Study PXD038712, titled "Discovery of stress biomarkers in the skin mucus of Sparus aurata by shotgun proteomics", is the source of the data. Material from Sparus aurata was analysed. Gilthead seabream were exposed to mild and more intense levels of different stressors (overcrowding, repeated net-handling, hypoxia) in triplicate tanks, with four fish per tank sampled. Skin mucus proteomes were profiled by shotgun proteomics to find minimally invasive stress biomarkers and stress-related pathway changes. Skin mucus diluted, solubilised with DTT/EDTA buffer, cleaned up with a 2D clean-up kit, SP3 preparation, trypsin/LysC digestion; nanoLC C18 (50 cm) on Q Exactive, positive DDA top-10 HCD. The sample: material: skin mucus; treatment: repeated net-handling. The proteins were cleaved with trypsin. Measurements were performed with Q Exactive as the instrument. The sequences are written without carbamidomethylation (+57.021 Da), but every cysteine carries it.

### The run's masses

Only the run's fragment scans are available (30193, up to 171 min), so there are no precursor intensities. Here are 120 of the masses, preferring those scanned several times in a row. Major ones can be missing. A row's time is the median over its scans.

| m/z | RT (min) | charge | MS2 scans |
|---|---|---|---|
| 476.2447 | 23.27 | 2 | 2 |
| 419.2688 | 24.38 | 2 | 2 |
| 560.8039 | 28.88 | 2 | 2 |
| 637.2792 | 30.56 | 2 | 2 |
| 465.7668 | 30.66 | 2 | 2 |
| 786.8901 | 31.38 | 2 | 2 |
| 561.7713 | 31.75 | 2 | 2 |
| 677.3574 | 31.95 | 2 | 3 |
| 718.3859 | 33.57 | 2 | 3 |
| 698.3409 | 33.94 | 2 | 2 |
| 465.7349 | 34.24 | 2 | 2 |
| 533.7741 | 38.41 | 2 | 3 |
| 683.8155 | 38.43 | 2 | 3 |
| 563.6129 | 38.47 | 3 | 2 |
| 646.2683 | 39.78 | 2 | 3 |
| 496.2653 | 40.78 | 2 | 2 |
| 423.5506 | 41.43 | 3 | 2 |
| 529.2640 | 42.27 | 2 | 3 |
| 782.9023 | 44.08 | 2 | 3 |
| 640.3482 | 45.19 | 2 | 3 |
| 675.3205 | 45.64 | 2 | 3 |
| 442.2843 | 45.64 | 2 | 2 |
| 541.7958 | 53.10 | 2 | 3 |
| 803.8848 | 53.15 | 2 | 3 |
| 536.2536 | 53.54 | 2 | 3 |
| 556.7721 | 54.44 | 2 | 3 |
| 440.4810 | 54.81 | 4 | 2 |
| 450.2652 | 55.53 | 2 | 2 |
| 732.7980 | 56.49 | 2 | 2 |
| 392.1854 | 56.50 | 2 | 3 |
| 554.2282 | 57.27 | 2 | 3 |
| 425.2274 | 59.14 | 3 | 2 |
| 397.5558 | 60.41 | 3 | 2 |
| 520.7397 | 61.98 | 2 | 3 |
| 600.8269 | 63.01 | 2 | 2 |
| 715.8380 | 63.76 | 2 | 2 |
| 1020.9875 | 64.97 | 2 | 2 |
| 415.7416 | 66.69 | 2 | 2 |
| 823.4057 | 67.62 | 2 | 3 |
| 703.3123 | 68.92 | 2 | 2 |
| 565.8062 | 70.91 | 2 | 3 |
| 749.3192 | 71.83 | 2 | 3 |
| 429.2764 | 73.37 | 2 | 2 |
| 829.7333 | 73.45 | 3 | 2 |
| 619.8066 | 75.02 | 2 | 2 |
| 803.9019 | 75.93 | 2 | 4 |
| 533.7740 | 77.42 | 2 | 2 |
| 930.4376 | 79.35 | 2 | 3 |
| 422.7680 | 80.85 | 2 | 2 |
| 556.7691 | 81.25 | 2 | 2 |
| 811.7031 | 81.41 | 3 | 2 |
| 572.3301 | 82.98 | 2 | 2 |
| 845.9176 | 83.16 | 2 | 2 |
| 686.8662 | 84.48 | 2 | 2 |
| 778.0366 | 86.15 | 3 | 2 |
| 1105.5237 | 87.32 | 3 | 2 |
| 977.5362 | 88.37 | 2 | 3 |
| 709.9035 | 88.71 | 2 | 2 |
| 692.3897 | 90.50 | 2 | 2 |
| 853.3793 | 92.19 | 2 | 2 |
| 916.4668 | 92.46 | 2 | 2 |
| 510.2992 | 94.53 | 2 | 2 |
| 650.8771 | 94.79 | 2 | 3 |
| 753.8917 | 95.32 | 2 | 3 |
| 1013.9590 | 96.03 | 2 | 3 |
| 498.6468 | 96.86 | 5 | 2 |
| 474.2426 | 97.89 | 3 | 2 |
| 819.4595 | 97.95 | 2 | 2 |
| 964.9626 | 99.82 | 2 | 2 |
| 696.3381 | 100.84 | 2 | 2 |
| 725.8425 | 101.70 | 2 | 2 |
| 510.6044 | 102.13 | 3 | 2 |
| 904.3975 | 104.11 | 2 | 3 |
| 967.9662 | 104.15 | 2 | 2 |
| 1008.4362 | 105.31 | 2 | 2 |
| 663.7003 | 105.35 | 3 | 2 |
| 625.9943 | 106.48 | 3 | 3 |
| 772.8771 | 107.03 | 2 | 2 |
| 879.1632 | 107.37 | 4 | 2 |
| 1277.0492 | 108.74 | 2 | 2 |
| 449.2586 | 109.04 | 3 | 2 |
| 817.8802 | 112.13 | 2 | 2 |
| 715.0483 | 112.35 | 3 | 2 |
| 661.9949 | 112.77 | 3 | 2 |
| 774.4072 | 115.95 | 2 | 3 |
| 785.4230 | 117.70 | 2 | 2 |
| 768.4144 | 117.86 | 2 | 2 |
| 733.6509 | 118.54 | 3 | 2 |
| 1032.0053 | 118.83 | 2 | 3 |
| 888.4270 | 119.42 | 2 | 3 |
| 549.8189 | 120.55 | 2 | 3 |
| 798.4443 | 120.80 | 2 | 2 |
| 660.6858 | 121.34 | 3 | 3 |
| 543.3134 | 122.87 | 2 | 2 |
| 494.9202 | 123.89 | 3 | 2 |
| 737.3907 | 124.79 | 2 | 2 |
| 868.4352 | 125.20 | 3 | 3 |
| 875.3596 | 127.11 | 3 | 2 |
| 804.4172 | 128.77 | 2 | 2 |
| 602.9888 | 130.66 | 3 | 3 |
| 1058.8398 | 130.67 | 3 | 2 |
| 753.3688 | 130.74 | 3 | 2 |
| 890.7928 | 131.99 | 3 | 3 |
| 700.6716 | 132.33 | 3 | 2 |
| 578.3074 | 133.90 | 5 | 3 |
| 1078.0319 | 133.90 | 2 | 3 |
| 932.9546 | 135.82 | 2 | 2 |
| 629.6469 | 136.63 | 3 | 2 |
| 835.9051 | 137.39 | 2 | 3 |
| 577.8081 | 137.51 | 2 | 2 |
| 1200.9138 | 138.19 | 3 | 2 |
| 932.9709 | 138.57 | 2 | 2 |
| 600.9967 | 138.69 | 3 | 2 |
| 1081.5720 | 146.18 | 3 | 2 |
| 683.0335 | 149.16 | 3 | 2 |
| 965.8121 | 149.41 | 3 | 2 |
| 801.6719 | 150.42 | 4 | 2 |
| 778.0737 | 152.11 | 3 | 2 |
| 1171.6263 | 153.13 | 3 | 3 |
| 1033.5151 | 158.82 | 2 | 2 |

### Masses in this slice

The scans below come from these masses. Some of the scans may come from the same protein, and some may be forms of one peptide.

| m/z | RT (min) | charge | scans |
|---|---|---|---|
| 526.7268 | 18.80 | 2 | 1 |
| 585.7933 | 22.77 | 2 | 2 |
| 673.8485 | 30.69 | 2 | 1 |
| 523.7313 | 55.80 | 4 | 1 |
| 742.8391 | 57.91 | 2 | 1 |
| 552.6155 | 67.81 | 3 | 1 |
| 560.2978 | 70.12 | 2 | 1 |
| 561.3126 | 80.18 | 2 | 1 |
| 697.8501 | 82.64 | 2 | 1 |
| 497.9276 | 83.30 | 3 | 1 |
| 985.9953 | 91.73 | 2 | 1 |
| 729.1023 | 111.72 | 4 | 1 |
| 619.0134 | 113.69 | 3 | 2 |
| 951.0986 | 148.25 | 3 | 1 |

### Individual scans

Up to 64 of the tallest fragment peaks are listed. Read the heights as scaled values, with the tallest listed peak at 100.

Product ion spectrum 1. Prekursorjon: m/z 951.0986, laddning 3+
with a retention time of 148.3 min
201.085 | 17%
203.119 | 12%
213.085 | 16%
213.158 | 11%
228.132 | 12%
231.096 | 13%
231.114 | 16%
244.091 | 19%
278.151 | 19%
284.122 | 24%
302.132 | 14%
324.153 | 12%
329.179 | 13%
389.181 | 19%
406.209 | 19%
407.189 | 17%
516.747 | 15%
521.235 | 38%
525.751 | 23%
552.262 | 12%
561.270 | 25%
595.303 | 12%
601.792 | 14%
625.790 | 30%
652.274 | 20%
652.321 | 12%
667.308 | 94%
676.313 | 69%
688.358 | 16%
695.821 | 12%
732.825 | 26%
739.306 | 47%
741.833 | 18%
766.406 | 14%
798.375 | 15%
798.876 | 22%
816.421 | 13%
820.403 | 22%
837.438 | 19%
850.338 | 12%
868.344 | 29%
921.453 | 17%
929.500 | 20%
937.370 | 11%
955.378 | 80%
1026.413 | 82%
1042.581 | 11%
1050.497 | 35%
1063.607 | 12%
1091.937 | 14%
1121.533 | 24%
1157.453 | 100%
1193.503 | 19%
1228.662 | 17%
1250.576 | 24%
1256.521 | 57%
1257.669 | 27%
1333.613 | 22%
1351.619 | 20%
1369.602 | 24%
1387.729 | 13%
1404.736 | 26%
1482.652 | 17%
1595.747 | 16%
Best match: MVLHGGGPATEAETMLVMASESMDQMK
Match confidence: high, 99%
From: Desmoplakin (DSP, A0A671Y523)
Peak assignments: 1157.453 y10 | 667.308 b14-18^2 | 1026.413 y9 | 955.378 y8 | 676.313 b14^2 | 1256.521 y11 | 739.306 y6 | 521.235 y4 | 1050.497 b11 | 625.790 b13^2 | 868.344 y7 | 732.825 b15-18^2 | 561.270 b12^2 | 284.122 int. ATE-18 | 1121.533 b12 | 1369.602 y12 | 1250.576 b13 | 525.751 b11^2 | 798.876 b16^2 isotope | 1333.613 b14-18 | 820.403 b9 | 652.274 y5 | 1351.619 b14 | 389.181 y3-17 | 406.209 y3 | 244.091 int. DQ | 278.151 y2 | 741.833 b15^2 | 1482.652 b15 | 201.085 int. EA | 921.453 b10 | 231.114 b2 | 213.085 int. TE-18 | 1595.747 b16 | 516.747 b11-18^2 | 798.375 b16^2 | 302.132 int. ATE | 231.096 int. TE | 652.321 b7 | 850.338 y7-18 | 595.303 b6 | 552.262 b12-18^2 | 203.119 a2 | 937.370 y8-18 | 213.158 int. VL
Likely also present: EGILNDDIYCPPETAVLLASYAVQAK (3+), giving 766.406 y7 | 837.438 y8 | 1063.607 y10 | 1193.503 b10

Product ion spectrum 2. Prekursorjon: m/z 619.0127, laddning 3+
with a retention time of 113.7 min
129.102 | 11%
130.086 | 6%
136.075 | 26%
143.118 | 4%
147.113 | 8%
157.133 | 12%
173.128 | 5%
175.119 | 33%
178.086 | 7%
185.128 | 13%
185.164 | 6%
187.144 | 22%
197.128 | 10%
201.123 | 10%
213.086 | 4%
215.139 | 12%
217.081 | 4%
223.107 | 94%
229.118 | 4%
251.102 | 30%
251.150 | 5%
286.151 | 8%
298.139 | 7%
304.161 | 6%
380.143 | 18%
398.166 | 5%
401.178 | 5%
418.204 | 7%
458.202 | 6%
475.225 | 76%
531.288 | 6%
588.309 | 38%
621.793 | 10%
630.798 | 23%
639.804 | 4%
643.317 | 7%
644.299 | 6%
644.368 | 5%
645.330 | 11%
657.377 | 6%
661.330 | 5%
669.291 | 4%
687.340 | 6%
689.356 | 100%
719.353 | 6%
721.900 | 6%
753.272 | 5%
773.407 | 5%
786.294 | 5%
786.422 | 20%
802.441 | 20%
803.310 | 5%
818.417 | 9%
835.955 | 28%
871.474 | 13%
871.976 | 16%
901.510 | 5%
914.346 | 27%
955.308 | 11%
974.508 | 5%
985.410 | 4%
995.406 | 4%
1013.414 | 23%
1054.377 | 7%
Best match: LAVEETRGELLLNLER
Match confidence: fairly high, 95%
From: N-alpha-acetyltransferase 15, NatA auxiliary subunit (NAA15, A0A671YSV6)
Peak assignments: 175.119 y1 | 835.955 y14^2 | 786.422 y13^2 | 871.976 y15^2 isotope | 871.474 y15^2 | 185.128 b2 | 157.133 a2 | 286.151 y2-18 | 721.900 y12^2 | 304.161 y2 | 531.288 y4 | 657.377 y11^2 | 644.368 y5

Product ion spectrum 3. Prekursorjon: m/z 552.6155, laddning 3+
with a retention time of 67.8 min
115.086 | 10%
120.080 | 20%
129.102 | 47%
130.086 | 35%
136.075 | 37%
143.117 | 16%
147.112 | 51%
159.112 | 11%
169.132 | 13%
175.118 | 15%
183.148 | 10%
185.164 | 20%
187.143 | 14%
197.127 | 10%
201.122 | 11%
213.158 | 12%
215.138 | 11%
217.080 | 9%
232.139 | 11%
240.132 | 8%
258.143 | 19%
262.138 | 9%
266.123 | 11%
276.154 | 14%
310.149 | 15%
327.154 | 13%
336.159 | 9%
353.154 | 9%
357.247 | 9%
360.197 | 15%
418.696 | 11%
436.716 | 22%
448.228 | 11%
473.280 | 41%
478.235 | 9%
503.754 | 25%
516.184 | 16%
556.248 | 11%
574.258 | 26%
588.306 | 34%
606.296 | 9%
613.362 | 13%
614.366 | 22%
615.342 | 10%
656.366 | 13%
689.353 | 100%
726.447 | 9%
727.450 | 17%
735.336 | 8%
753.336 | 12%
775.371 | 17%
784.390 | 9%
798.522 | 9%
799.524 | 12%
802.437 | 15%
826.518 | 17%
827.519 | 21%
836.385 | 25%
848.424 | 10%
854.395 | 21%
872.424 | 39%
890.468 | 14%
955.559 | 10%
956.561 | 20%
Best match: GAHSLGTETITDLQGR
Match confidence: high, 99%
From: Rho-associated protein kinase 2 (ROCK2, A0A671WEK3)
Peak assignments: 689.353 y6 | 473.280 y4 | 588.306 y5 | 836.385 b9-18 | 854.395 b9 | 258.143 int. SLG | 360.197 y3 | 175.118 y1 | 802.437 y7 | 418.696 b9-18^2 | 232.139 y2 | 448.228 b5-18 | 266.123 b3 | 353.154 b4 | 606.296 b7-18 | 735.336 b8-18 | 240.132 int. SLG-18

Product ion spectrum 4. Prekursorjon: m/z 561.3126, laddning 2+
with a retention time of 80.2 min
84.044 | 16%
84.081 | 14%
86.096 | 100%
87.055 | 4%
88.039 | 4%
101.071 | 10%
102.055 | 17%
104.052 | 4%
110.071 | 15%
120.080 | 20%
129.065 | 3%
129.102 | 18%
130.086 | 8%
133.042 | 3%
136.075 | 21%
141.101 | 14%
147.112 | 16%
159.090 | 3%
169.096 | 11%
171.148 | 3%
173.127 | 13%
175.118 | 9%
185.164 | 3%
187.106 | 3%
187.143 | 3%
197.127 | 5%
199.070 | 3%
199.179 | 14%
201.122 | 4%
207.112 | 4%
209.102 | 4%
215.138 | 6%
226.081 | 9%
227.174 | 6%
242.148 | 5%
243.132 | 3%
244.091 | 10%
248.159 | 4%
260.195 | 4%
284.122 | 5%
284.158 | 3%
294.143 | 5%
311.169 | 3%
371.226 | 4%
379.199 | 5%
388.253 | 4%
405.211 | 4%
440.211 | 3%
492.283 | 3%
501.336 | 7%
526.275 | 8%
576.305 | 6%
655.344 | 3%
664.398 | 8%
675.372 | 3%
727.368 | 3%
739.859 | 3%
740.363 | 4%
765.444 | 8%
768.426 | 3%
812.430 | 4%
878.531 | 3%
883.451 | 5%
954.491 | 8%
Best match: ENLTYLQLK
Match confidence: high, 99%
From: Desmoplakin (DSP, A0A671Y523)
Peak assignments: 86.096 Imm-L/I | 136.075 Imm-Y | 129.102 y1-18 | 102.055 a1 | 84.044 Imm-E-18 | 147.112 y1 | 84.081 Imm-K-17 | 101.071 Imm-Q | 244.091 b2 | 226.081 b2-18 | 664.398 y5 | 765.444 y6 | 130.086 y1-17 | 501.336 y4 | 215.138 int. LT | 242.148 int. LQ | 197.127 int. LT-18 | 260.195 y2 | 405.211 int. YLQ | 87.055 Imm-N | 371.226 y3-17 | 388.253 y3 | 440.211 b4-18 | 878.531 y7 | 187.143 int. LT-28
Likely also present: APADLYLMTK (2+), giving 169.096 b2 | 248.159 y2 | 379.199 y3 | 492.283 y4 | 655.344 y5 | 768.426 y6 | 883.451 y7 | 954.491 y8

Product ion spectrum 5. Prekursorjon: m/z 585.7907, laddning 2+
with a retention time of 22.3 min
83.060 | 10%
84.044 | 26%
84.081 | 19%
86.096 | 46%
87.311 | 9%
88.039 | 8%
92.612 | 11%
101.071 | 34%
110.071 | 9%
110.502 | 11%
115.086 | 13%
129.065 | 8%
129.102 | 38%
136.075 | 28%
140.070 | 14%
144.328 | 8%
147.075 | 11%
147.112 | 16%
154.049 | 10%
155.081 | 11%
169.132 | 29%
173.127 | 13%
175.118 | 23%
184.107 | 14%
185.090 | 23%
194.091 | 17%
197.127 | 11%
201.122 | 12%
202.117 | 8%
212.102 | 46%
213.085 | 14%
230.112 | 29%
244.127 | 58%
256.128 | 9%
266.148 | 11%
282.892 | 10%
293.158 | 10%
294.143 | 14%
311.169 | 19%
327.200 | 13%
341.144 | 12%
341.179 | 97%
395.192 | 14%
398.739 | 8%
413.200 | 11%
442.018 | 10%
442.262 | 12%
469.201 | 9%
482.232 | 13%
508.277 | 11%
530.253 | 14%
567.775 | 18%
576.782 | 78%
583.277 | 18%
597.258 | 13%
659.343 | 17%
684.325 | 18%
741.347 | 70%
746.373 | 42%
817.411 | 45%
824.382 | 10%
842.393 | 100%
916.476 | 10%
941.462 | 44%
Best match: QTVTGTTSGYR
Match confidence: high, 99%
From: Complement component C7 (c7a, A0A671V8N2)
Peak assignments: 842.393 y8 | 576.782 p-18^2 | 741.347 y7 | 212.102 b2-18 | 941.462 y9 | 101.071 a1 | 230.112 b2 | 136.075 Imm-Y | 84.044 Imm-Q-17 | 175.118 y1 | 311.169 b3-18 | 684.325 y6 | 583.277 y5 | 213.085 b2-17 | 482.232 y4 | 413.200 b4-17 | 824.382 y8-18 | 202.117 a2
Likely also present: TGPVASGSAAPTR (2+), giving 256.128 b3 | 659.343 y7 | 746.373 y8 | 817.411 y9 | 916.476 y10

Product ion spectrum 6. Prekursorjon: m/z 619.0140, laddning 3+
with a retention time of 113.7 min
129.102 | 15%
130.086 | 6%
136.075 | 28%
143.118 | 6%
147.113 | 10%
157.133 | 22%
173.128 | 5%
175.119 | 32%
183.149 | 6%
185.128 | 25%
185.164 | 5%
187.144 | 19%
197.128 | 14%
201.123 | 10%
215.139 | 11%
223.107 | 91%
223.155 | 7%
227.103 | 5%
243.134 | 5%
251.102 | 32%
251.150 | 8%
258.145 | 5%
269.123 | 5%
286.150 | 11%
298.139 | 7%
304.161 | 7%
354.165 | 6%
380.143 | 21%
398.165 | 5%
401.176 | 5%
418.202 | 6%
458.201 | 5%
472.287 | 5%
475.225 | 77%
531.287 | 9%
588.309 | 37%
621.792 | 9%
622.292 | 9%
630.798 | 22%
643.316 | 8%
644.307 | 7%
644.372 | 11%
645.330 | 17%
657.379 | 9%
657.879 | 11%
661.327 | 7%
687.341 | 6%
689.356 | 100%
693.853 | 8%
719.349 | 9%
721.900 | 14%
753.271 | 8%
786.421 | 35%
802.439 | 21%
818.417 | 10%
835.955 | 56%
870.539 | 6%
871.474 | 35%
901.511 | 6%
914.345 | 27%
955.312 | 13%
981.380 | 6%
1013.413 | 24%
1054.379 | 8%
The same precursor as scan 2 and at about the same time. Recurring here: scan 2's y2, y4, y5, y11^2, y12^2, y13^2, y14^2 and y15^2.
Best match: LAVEETRGELLLNLER
Match confidence: high, 98%
From: N-alpha-acetyltransferase 15, NatA auxiliary subunit (NAA15, A0A671YSV6)
Peak assignments: 835.955 y14^2 | 786.421 y13^2 | 871.474 y15^2 | 175.119 y1 | 185.128 b2 | 157.133 a2 | 721.900 y12^2 | 286.150 y2-18 | 657.879 y11^2 isotope | 644.372 y5 | 531.287 y4 | 657.379 y11^2 | 304.161 y2 | 870.539 y7

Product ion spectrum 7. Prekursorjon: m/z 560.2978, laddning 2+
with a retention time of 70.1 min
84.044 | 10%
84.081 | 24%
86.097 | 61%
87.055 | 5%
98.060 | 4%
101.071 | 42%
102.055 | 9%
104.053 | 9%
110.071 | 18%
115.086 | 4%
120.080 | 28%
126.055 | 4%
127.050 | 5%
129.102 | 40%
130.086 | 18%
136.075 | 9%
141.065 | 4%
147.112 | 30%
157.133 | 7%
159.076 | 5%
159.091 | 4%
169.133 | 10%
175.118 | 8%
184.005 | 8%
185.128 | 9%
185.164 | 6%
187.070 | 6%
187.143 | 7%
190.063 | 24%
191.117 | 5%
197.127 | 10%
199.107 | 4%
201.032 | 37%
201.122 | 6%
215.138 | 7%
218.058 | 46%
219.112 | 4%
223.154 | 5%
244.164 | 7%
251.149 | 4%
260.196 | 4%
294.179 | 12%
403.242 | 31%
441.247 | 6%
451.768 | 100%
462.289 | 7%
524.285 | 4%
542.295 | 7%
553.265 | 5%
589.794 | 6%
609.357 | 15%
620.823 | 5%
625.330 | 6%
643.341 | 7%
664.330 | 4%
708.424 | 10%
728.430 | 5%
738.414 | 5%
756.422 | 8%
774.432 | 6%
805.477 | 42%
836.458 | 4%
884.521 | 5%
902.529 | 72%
Best match: GCPPVFTTLK
Match confidence: high, 99%
From: N-alpha-acetyltransferase 15, NatA auxiliary subunit (NAA15, A0A671YSV6)
Peak assignments: 451.768 y8^2 | 902.529 y8 | 86.097 Imm-L/I | 218.058 b2 | 805.477 y7 | 129.102 y1-18 | 403.242 y7^2 | 147.112 y1 | 120.080 Imm-F | 84.081 Imm-K-17 | 190.063 a2 | 130.086 y1-17 | 609.357 y5 | 294.179 int. PPV | 169.133 int. PV-28 | 708.424 y6 | 197.127 int. PV | 462.289 y4 | 215.138 int. TL | 187.143 int. TL-28 | 643.341 int. PPVFTT | 542.295 int. PPVFT | 441.247 int. PPVF | 884.521 y8-18 | 260.196 y2

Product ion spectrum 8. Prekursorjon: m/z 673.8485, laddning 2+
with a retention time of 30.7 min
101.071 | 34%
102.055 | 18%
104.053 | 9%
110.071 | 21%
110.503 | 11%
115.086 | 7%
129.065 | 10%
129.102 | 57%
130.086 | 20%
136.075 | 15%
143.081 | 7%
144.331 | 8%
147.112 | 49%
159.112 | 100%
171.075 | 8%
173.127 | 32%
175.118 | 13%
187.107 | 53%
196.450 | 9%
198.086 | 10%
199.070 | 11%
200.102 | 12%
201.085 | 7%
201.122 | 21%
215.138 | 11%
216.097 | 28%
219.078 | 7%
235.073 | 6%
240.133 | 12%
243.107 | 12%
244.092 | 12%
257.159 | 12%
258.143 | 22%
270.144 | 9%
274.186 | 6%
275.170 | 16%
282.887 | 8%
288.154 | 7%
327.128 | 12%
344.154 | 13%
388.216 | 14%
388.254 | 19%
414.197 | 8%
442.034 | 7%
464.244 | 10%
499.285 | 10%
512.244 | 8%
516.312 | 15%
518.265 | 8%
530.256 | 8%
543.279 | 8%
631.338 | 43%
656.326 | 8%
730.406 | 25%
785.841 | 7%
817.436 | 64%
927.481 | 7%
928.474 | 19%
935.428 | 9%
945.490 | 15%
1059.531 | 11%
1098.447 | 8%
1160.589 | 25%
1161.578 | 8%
Best match: SVTNQSVDQLQK
Match confidence: high, 99%
From: 55 kDa erythrocyte membrane protein (MPP1, A0A671TTE1)
Peak assignments: 159.112 a2 | 817.436 y7 | 129.102 y1-18 | 187.107 b2 | 147.112 y1 | 631.338 y5 | 101.071 Imm-Q | 173.127 int. VT-28 | 216.097 int. TN | 1160.589 y10 | 730.406 y6 | 258.143 y2-17 | 201.122 int. VT | 130.086 y1-17 | 388.254 y3 | 928.474 y8-17 | 275.170 y2 | 945.490 y8 | 516.312 y4 | 344.154 int. TNQ | 243.107 int. NQ | 257.159 y2-18 | 244.092 int. DQ | 1059.531 y9 | 499.285 y4-17 | 198.086 int. TN-18 | 464.244 y8-18^2 | 270.144 b3-18 | 530.256 b5 | 512.244 b5-18 | 288.154 b3 | 927.481 y8-18

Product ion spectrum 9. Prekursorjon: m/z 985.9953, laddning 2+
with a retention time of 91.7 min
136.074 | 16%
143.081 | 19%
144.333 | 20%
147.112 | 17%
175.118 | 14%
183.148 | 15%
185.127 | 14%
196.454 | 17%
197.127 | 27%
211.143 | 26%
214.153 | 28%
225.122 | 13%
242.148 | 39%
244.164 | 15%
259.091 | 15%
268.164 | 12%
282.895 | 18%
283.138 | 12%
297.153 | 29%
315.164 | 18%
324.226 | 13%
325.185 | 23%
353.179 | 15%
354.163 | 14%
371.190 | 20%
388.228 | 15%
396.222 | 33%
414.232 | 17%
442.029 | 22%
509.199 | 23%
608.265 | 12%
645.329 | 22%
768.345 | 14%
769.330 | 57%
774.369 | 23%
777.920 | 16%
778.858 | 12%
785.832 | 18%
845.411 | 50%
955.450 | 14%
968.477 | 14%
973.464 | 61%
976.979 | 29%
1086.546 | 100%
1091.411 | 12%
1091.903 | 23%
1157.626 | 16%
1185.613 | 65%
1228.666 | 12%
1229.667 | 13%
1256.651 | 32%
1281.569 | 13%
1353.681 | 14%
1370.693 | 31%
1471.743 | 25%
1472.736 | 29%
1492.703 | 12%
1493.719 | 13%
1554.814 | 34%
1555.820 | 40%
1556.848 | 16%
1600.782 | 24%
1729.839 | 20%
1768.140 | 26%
Best match: QLEETNAVLQAEQEAAAR
Match confidence: high, 99%
From: Rho-associated protein kinase 2 (ROCK2, A0A671WEK3)
Peak assignments: 1086.546 y10 | 1185.613 y11 | 973.464 y9 | 769.330 b7-17 | 845.411 y8 | 242.148 b2 | 1256.651 y12 | 1370.693 y13 | 1472.736 y14 isotope | 976.979 p-18^2 | 214.153 a2 | 1471.743 y14 | 1600.782 y15 | 774.369 y7 | 645.329 y6 | 1729.839 y16 | 371.190 b3 | 143.081 int. AA | 353.179 b3-18 | 259.091 int. EE | 388.228 y4 | 175.118 y1 | 955.450 y9-18 | 768.345 b7-18 | 354.163 b3-17 | 225.122 b2-17

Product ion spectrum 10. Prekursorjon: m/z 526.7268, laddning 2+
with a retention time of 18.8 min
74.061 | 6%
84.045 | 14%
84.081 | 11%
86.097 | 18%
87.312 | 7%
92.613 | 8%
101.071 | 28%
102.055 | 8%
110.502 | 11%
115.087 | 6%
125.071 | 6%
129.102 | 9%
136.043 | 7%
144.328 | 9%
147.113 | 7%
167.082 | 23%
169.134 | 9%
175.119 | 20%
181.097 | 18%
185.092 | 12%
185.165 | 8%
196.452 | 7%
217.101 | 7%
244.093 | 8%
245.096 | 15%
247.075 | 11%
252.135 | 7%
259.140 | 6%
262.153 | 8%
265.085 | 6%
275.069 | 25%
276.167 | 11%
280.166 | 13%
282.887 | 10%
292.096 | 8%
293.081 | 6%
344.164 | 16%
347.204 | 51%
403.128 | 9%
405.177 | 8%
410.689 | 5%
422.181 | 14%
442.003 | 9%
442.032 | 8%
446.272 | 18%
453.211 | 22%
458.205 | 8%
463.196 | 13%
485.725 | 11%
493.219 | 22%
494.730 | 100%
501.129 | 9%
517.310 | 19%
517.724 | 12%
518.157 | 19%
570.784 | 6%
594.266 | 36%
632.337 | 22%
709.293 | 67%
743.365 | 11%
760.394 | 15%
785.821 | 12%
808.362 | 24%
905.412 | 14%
Best match: M(+15.99)PVDTACSR
Match confidence: high, 99%
From: Desmoplakin (DSP, A0A671Y523)
Peak assignments: 494.730 p-64^2 | 709.293 y6 | 594.266 y5 | 808.362 y7 | 453.211 y8^2 | 493.219 y4 | 175.119 y1 | 181.097 b2-64 | 344.164 b3 | 245.096 b2 | 422.181 y3 | 905.412 y8 | 280.166 b3-64 | 517.724 p-18^2 | 262.153 y2 | 217.101 a2 | 74.061 Imm-T

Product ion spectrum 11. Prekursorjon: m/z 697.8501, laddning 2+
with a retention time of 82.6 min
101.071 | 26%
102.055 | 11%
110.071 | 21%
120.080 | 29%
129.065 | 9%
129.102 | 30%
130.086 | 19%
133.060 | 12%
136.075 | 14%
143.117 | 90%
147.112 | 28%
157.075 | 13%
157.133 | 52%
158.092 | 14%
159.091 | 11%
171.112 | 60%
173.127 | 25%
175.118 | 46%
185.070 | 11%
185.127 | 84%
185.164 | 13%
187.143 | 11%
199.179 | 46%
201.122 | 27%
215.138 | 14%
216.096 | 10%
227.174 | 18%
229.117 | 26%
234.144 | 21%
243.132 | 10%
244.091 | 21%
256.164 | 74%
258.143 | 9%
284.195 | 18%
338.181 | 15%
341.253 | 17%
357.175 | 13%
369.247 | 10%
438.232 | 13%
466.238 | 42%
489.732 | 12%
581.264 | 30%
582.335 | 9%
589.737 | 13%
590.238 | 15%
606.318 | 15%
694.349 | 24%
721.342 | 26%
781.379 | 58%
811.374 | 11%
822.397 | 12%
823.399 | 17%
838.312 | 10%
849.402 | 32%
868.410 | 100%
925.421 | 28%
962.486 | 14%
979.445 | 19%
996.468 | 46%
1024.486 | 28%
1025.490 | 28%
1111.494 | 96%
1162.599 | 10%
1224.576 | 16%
Best match: GIIDQSSLDQYR
Match confidence: high, 99%
From: Desmoplakin (DSP, A0A671Y523)
Peak assignments: 868.410 y7 | 1111.494 y9 | 143.117 a2 | 171.112 b2 | 781.379 y6 | 175.118 y1 | 199.179 int. II-28 | 996.468 y8 | 466.238 y3 | 581.264 y4 | 201.122 int. SL | 101.071 Imm-Q | 229.117 int. ID | 173.127 int. SL-28 | 694.349 y5 | 244.091 int. DQ | 979.445 y8-17 | 227.174 int. II | 284.195 b3 | 1224.576 y10 | 338.181 y2 | 158.092 y1-17 | 136.075 Imm-Y | 357.175 int. IDQ | 489.732 y8-18^2 | 216.096 int. QS

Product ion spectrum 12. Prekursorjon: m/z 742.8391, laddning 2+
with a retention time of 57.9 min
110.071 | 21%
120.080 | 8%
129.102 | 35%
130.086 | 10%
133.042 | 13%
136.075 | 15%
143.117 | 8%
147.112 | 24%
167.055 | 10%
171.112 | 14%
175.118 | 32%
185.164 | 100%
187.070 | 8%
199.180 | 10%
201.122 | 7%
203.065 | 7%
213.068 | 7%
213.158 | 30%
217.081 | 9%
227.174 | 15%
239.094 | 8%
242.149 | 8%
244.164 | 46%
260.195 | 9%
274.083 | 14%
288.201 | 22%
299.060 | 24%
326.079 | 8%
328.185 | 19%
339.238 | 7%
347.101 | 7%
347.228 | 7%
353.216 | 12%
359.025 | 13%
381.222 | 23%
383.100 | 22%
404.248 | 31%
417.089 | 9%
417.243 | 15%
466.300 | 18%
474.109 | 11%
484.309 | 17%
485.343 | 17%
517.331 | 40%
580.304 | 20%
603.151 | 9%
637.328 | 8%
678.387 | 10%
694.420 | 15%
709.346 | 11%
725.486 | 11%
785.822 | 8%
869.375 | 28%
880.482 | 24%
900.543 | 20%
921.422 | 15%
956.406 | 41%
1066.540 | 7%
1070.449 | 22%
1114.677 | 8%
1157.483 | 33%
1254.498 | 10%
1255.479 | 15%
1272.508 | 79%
Best match: VLDSNSCEYELR
Match confidence: high, 99%
From: MAP/microtubule affinity-regulating kinase 3 (MARK2, A0A671TQI2)
Peak assignments: 185.164 a2 | 1272.508 y10 | 956.406 y7 | 1157.483 y9 | 175.118 y1 | 213.158 b2 | 869.375 y6 | 288.201 y2 | 1070.449 y8 | 580.304 y4 | 328.185 b3 | 136.075 Imm-Y | 417.243 y3 | 1255.479 y10-17 | 133.042 Imm-C(cam) | 709.346 y5 | 1254.498 y10-18 | 203.065 int. DS

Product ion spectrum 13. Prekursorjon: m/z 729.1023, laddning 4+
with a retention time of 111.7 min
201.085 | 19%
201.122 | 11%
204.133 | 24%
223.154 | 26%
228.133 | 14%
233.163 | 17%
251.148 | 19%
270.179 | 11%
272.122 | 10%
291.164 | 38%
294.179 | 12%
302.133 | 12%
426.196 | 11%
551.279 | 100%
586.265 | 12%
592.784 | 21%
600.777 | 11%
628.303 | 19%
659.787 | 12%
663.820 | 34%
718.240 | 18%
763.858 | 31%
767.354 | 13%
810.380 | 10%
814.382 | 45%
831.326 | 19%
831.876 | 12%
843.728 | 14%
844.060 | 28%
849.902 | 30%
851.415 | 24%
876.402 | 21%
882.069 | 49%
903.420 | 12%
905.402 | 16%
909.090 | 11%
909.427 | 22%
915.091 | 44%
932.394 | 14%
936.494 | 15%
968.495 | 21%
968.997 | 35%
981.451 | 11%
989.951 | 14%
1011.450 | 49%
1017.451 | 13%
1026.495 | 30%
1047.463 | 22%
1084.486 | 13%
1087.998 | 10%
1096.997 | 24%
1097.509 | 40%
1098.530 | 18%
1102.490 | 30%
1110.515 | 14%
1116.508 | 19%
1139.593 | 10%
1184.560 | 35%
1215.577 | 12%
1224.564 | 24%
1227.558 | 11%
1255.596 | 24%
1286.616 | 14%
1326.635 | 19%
Best match: GIVDTEDRDTLATAEAASAGFRDPYSGK
Match confidence: high, 99%
From: Desmoplakin (DSP, A0A671Y523)
Peak assignments: 551.279 y5 | 882.069 y25^3 | 814.382 y16^2 | 915.091 y26^3 | 291.164 y3 | 1184.560 y11 | 663.820 y13^2 | 763.858 y15^2 | 1026.495 y9 | 849.902 y17^2 | 1102.490 b10 | 844.060 y24^3 isotope | 204.133 y2 | 1255.596 y12 | 592.784 y11^2 | 201.085 int. AE | 628.303 y12^2 | 1326.635 y13 | 843.728 y24^3 | 1286.616 b12 | 1084.486 b10-18 | 1215.577 b11 | 302.133 int. TAE | 270.179 b3 | 272.122 int. AEA

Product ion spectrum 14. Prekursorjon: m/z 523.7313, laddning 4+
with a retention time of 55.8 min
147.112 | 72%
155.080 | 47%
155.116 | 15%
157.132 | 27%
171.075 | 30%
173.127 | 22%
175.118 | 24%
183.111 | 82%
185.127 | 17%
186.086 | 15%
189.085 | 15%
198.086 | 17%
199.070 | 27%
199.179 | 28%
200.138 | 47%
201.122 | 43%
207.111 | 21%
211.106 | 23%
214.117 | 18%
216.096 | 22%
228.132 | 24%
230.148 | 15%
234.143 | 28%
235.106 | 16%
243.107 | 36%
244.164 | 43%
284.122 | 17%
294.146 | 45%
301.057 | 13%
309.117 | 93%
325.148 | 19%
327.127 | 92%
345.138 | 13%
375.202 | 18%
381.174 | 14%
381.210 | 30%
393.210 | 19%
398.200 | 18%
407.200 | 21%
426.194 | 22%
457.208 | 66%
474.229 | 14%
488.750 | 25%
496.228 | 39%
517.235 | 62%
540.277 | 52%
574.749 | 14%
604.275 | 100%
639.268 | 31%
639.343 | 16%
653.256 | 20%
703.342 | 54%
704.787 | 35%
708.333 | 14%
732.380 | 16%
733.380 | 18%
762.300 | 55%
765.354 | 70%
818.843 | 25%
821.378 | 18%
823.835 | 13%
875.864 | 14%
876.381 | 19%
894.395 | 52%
Best match: GGQVNLDMEDHRDEDFSK
Match confidence: high, 99%
From: NSFL1 cofactor p47 (NSFL1C, A0A671WXW5)
Peak assignments: 147.112 y1 | 517.235 y8^2 | 762.300 y12^2 | 243.107 b3 | 704.787 y11^2 | 639.268 y10^2 | 381.210 y3 | 234.143 y2 | 818.843 y13^2 | 325.148 b4-17 | 875.864 y14^2 | 574.749 y9^2

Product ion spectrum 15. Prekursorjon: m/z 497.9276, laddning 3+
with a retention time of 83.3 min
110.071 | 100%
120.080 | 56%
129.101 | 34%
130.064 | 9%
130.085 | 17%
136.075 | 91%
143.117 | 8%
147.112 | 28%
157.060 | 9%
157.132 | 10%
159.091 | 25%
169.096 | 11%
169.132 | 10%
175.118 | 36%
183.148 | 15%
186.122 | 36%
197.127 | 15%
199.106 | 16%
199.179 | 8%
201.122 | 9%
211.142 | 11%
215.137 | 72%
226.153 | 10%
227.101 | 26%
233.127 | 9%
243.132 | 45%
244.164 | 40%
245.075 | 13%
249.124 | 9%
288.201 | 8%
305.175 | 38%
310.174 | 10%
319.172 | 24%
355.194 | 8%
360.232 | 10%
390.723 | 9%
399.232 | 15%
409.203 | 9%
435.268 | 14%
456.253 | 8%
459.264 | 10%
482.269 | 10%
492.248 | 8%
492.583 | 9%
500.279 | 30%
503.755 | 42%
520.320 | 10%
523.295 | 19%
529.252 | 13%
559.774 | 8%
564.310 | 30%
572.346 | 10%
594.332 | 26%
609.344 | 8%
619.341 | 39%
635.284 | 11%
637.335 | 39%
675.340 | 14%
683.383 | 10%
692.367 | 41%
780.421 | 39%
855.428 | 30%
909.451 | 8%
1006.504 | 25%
Best match: RLETHYQEFLR
Match confidence: high, 99%
From: Desmoplakin (DSP, A0A671Y523)
Peak assignments: 110.071 Imm-H | 136.075 Imm-Y | 215.137 int. LE-28 | 120.080 Imm-F | 243.132 int. LE | 692.367 y5 | 637.335 b5 | 175.118 y1 | 855.428 y6 | 500.279 b4 | 564.310 y4 | 319.172 b5^2 | 399.232 b3 | 675.340 y5-17 | 435.268 y3 | 529.252 b8^2 | 482.269 b4-18 | 492.583 p-17^3 isotope | 609.344 a5 | 492.248 p-17^3 | 288.201 y2

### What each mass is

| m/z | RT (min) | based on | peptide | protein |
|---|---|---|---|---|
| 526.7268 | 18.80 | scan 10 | M(+15.99)PVDTACSR | DSP |
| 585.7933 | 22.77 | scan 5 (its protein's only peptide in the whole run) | QTVTGTTSGYR | c7a (rests on one peptide) |
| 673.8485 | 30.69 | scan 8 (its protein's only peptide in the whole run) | SVTNQSVDQLQK | MPP1 (rests on one peptide) |
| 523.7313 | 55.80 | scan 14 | GGQVNLDMEDHRDEDFSK | NSFL1C |
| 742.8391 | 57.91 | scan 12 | VLDSNSCEYELR | MARK2 |
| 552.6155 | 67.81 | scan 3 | GAHSLGTETITDLQGR | ROCK2 |
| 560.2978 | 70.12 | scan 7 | GCPPVFTTLK | NAA15 |
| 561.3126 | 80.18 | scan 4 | ENLTYLQLK | DSP |
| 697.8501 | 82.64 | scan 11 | GIIDQSSLDQYR | DSP |
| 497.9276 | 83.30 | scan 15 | RLETHYQEFLR | DSP |
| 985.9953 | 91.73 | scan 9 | QLEETNAVLQAEQEAAAR | ROCK2 |
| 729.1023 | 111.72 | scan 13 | GIVDTEDRDTLATAEAASAGFRDPYSGK | DSP |
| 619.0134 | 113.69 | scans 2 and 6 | LAVEETRGELLLNLER | NAA15 |
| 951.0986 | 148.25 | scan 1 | MVLHGGGPATEAETMLVMASESMDQMK | DSP |

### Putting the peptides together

- Scans 1, 4, 10, 11, 13 and 15: 6 peptides of Desmoplakin (DSP, A0A671Y523). These scans cover residues 104-130, 583-593, 1912-1948, 2267-2275 and 2384-2395 of its 2715 residues.
- Scans 2, 6 and 7: 2 peptides of N-alpha-acetyltransferase 15, NatA auxiliary subunit (NAA15, A0A671YSV6). These scans cover residues 262-277 and 359-368 of its 926 residues.
- Scans 3 and 9: 2 peptides of Rho-associated protein kinase 2 (ROCK2, A0A671WEK3). These scans cover residues 556-573 and 625-640 of its 1488 residues.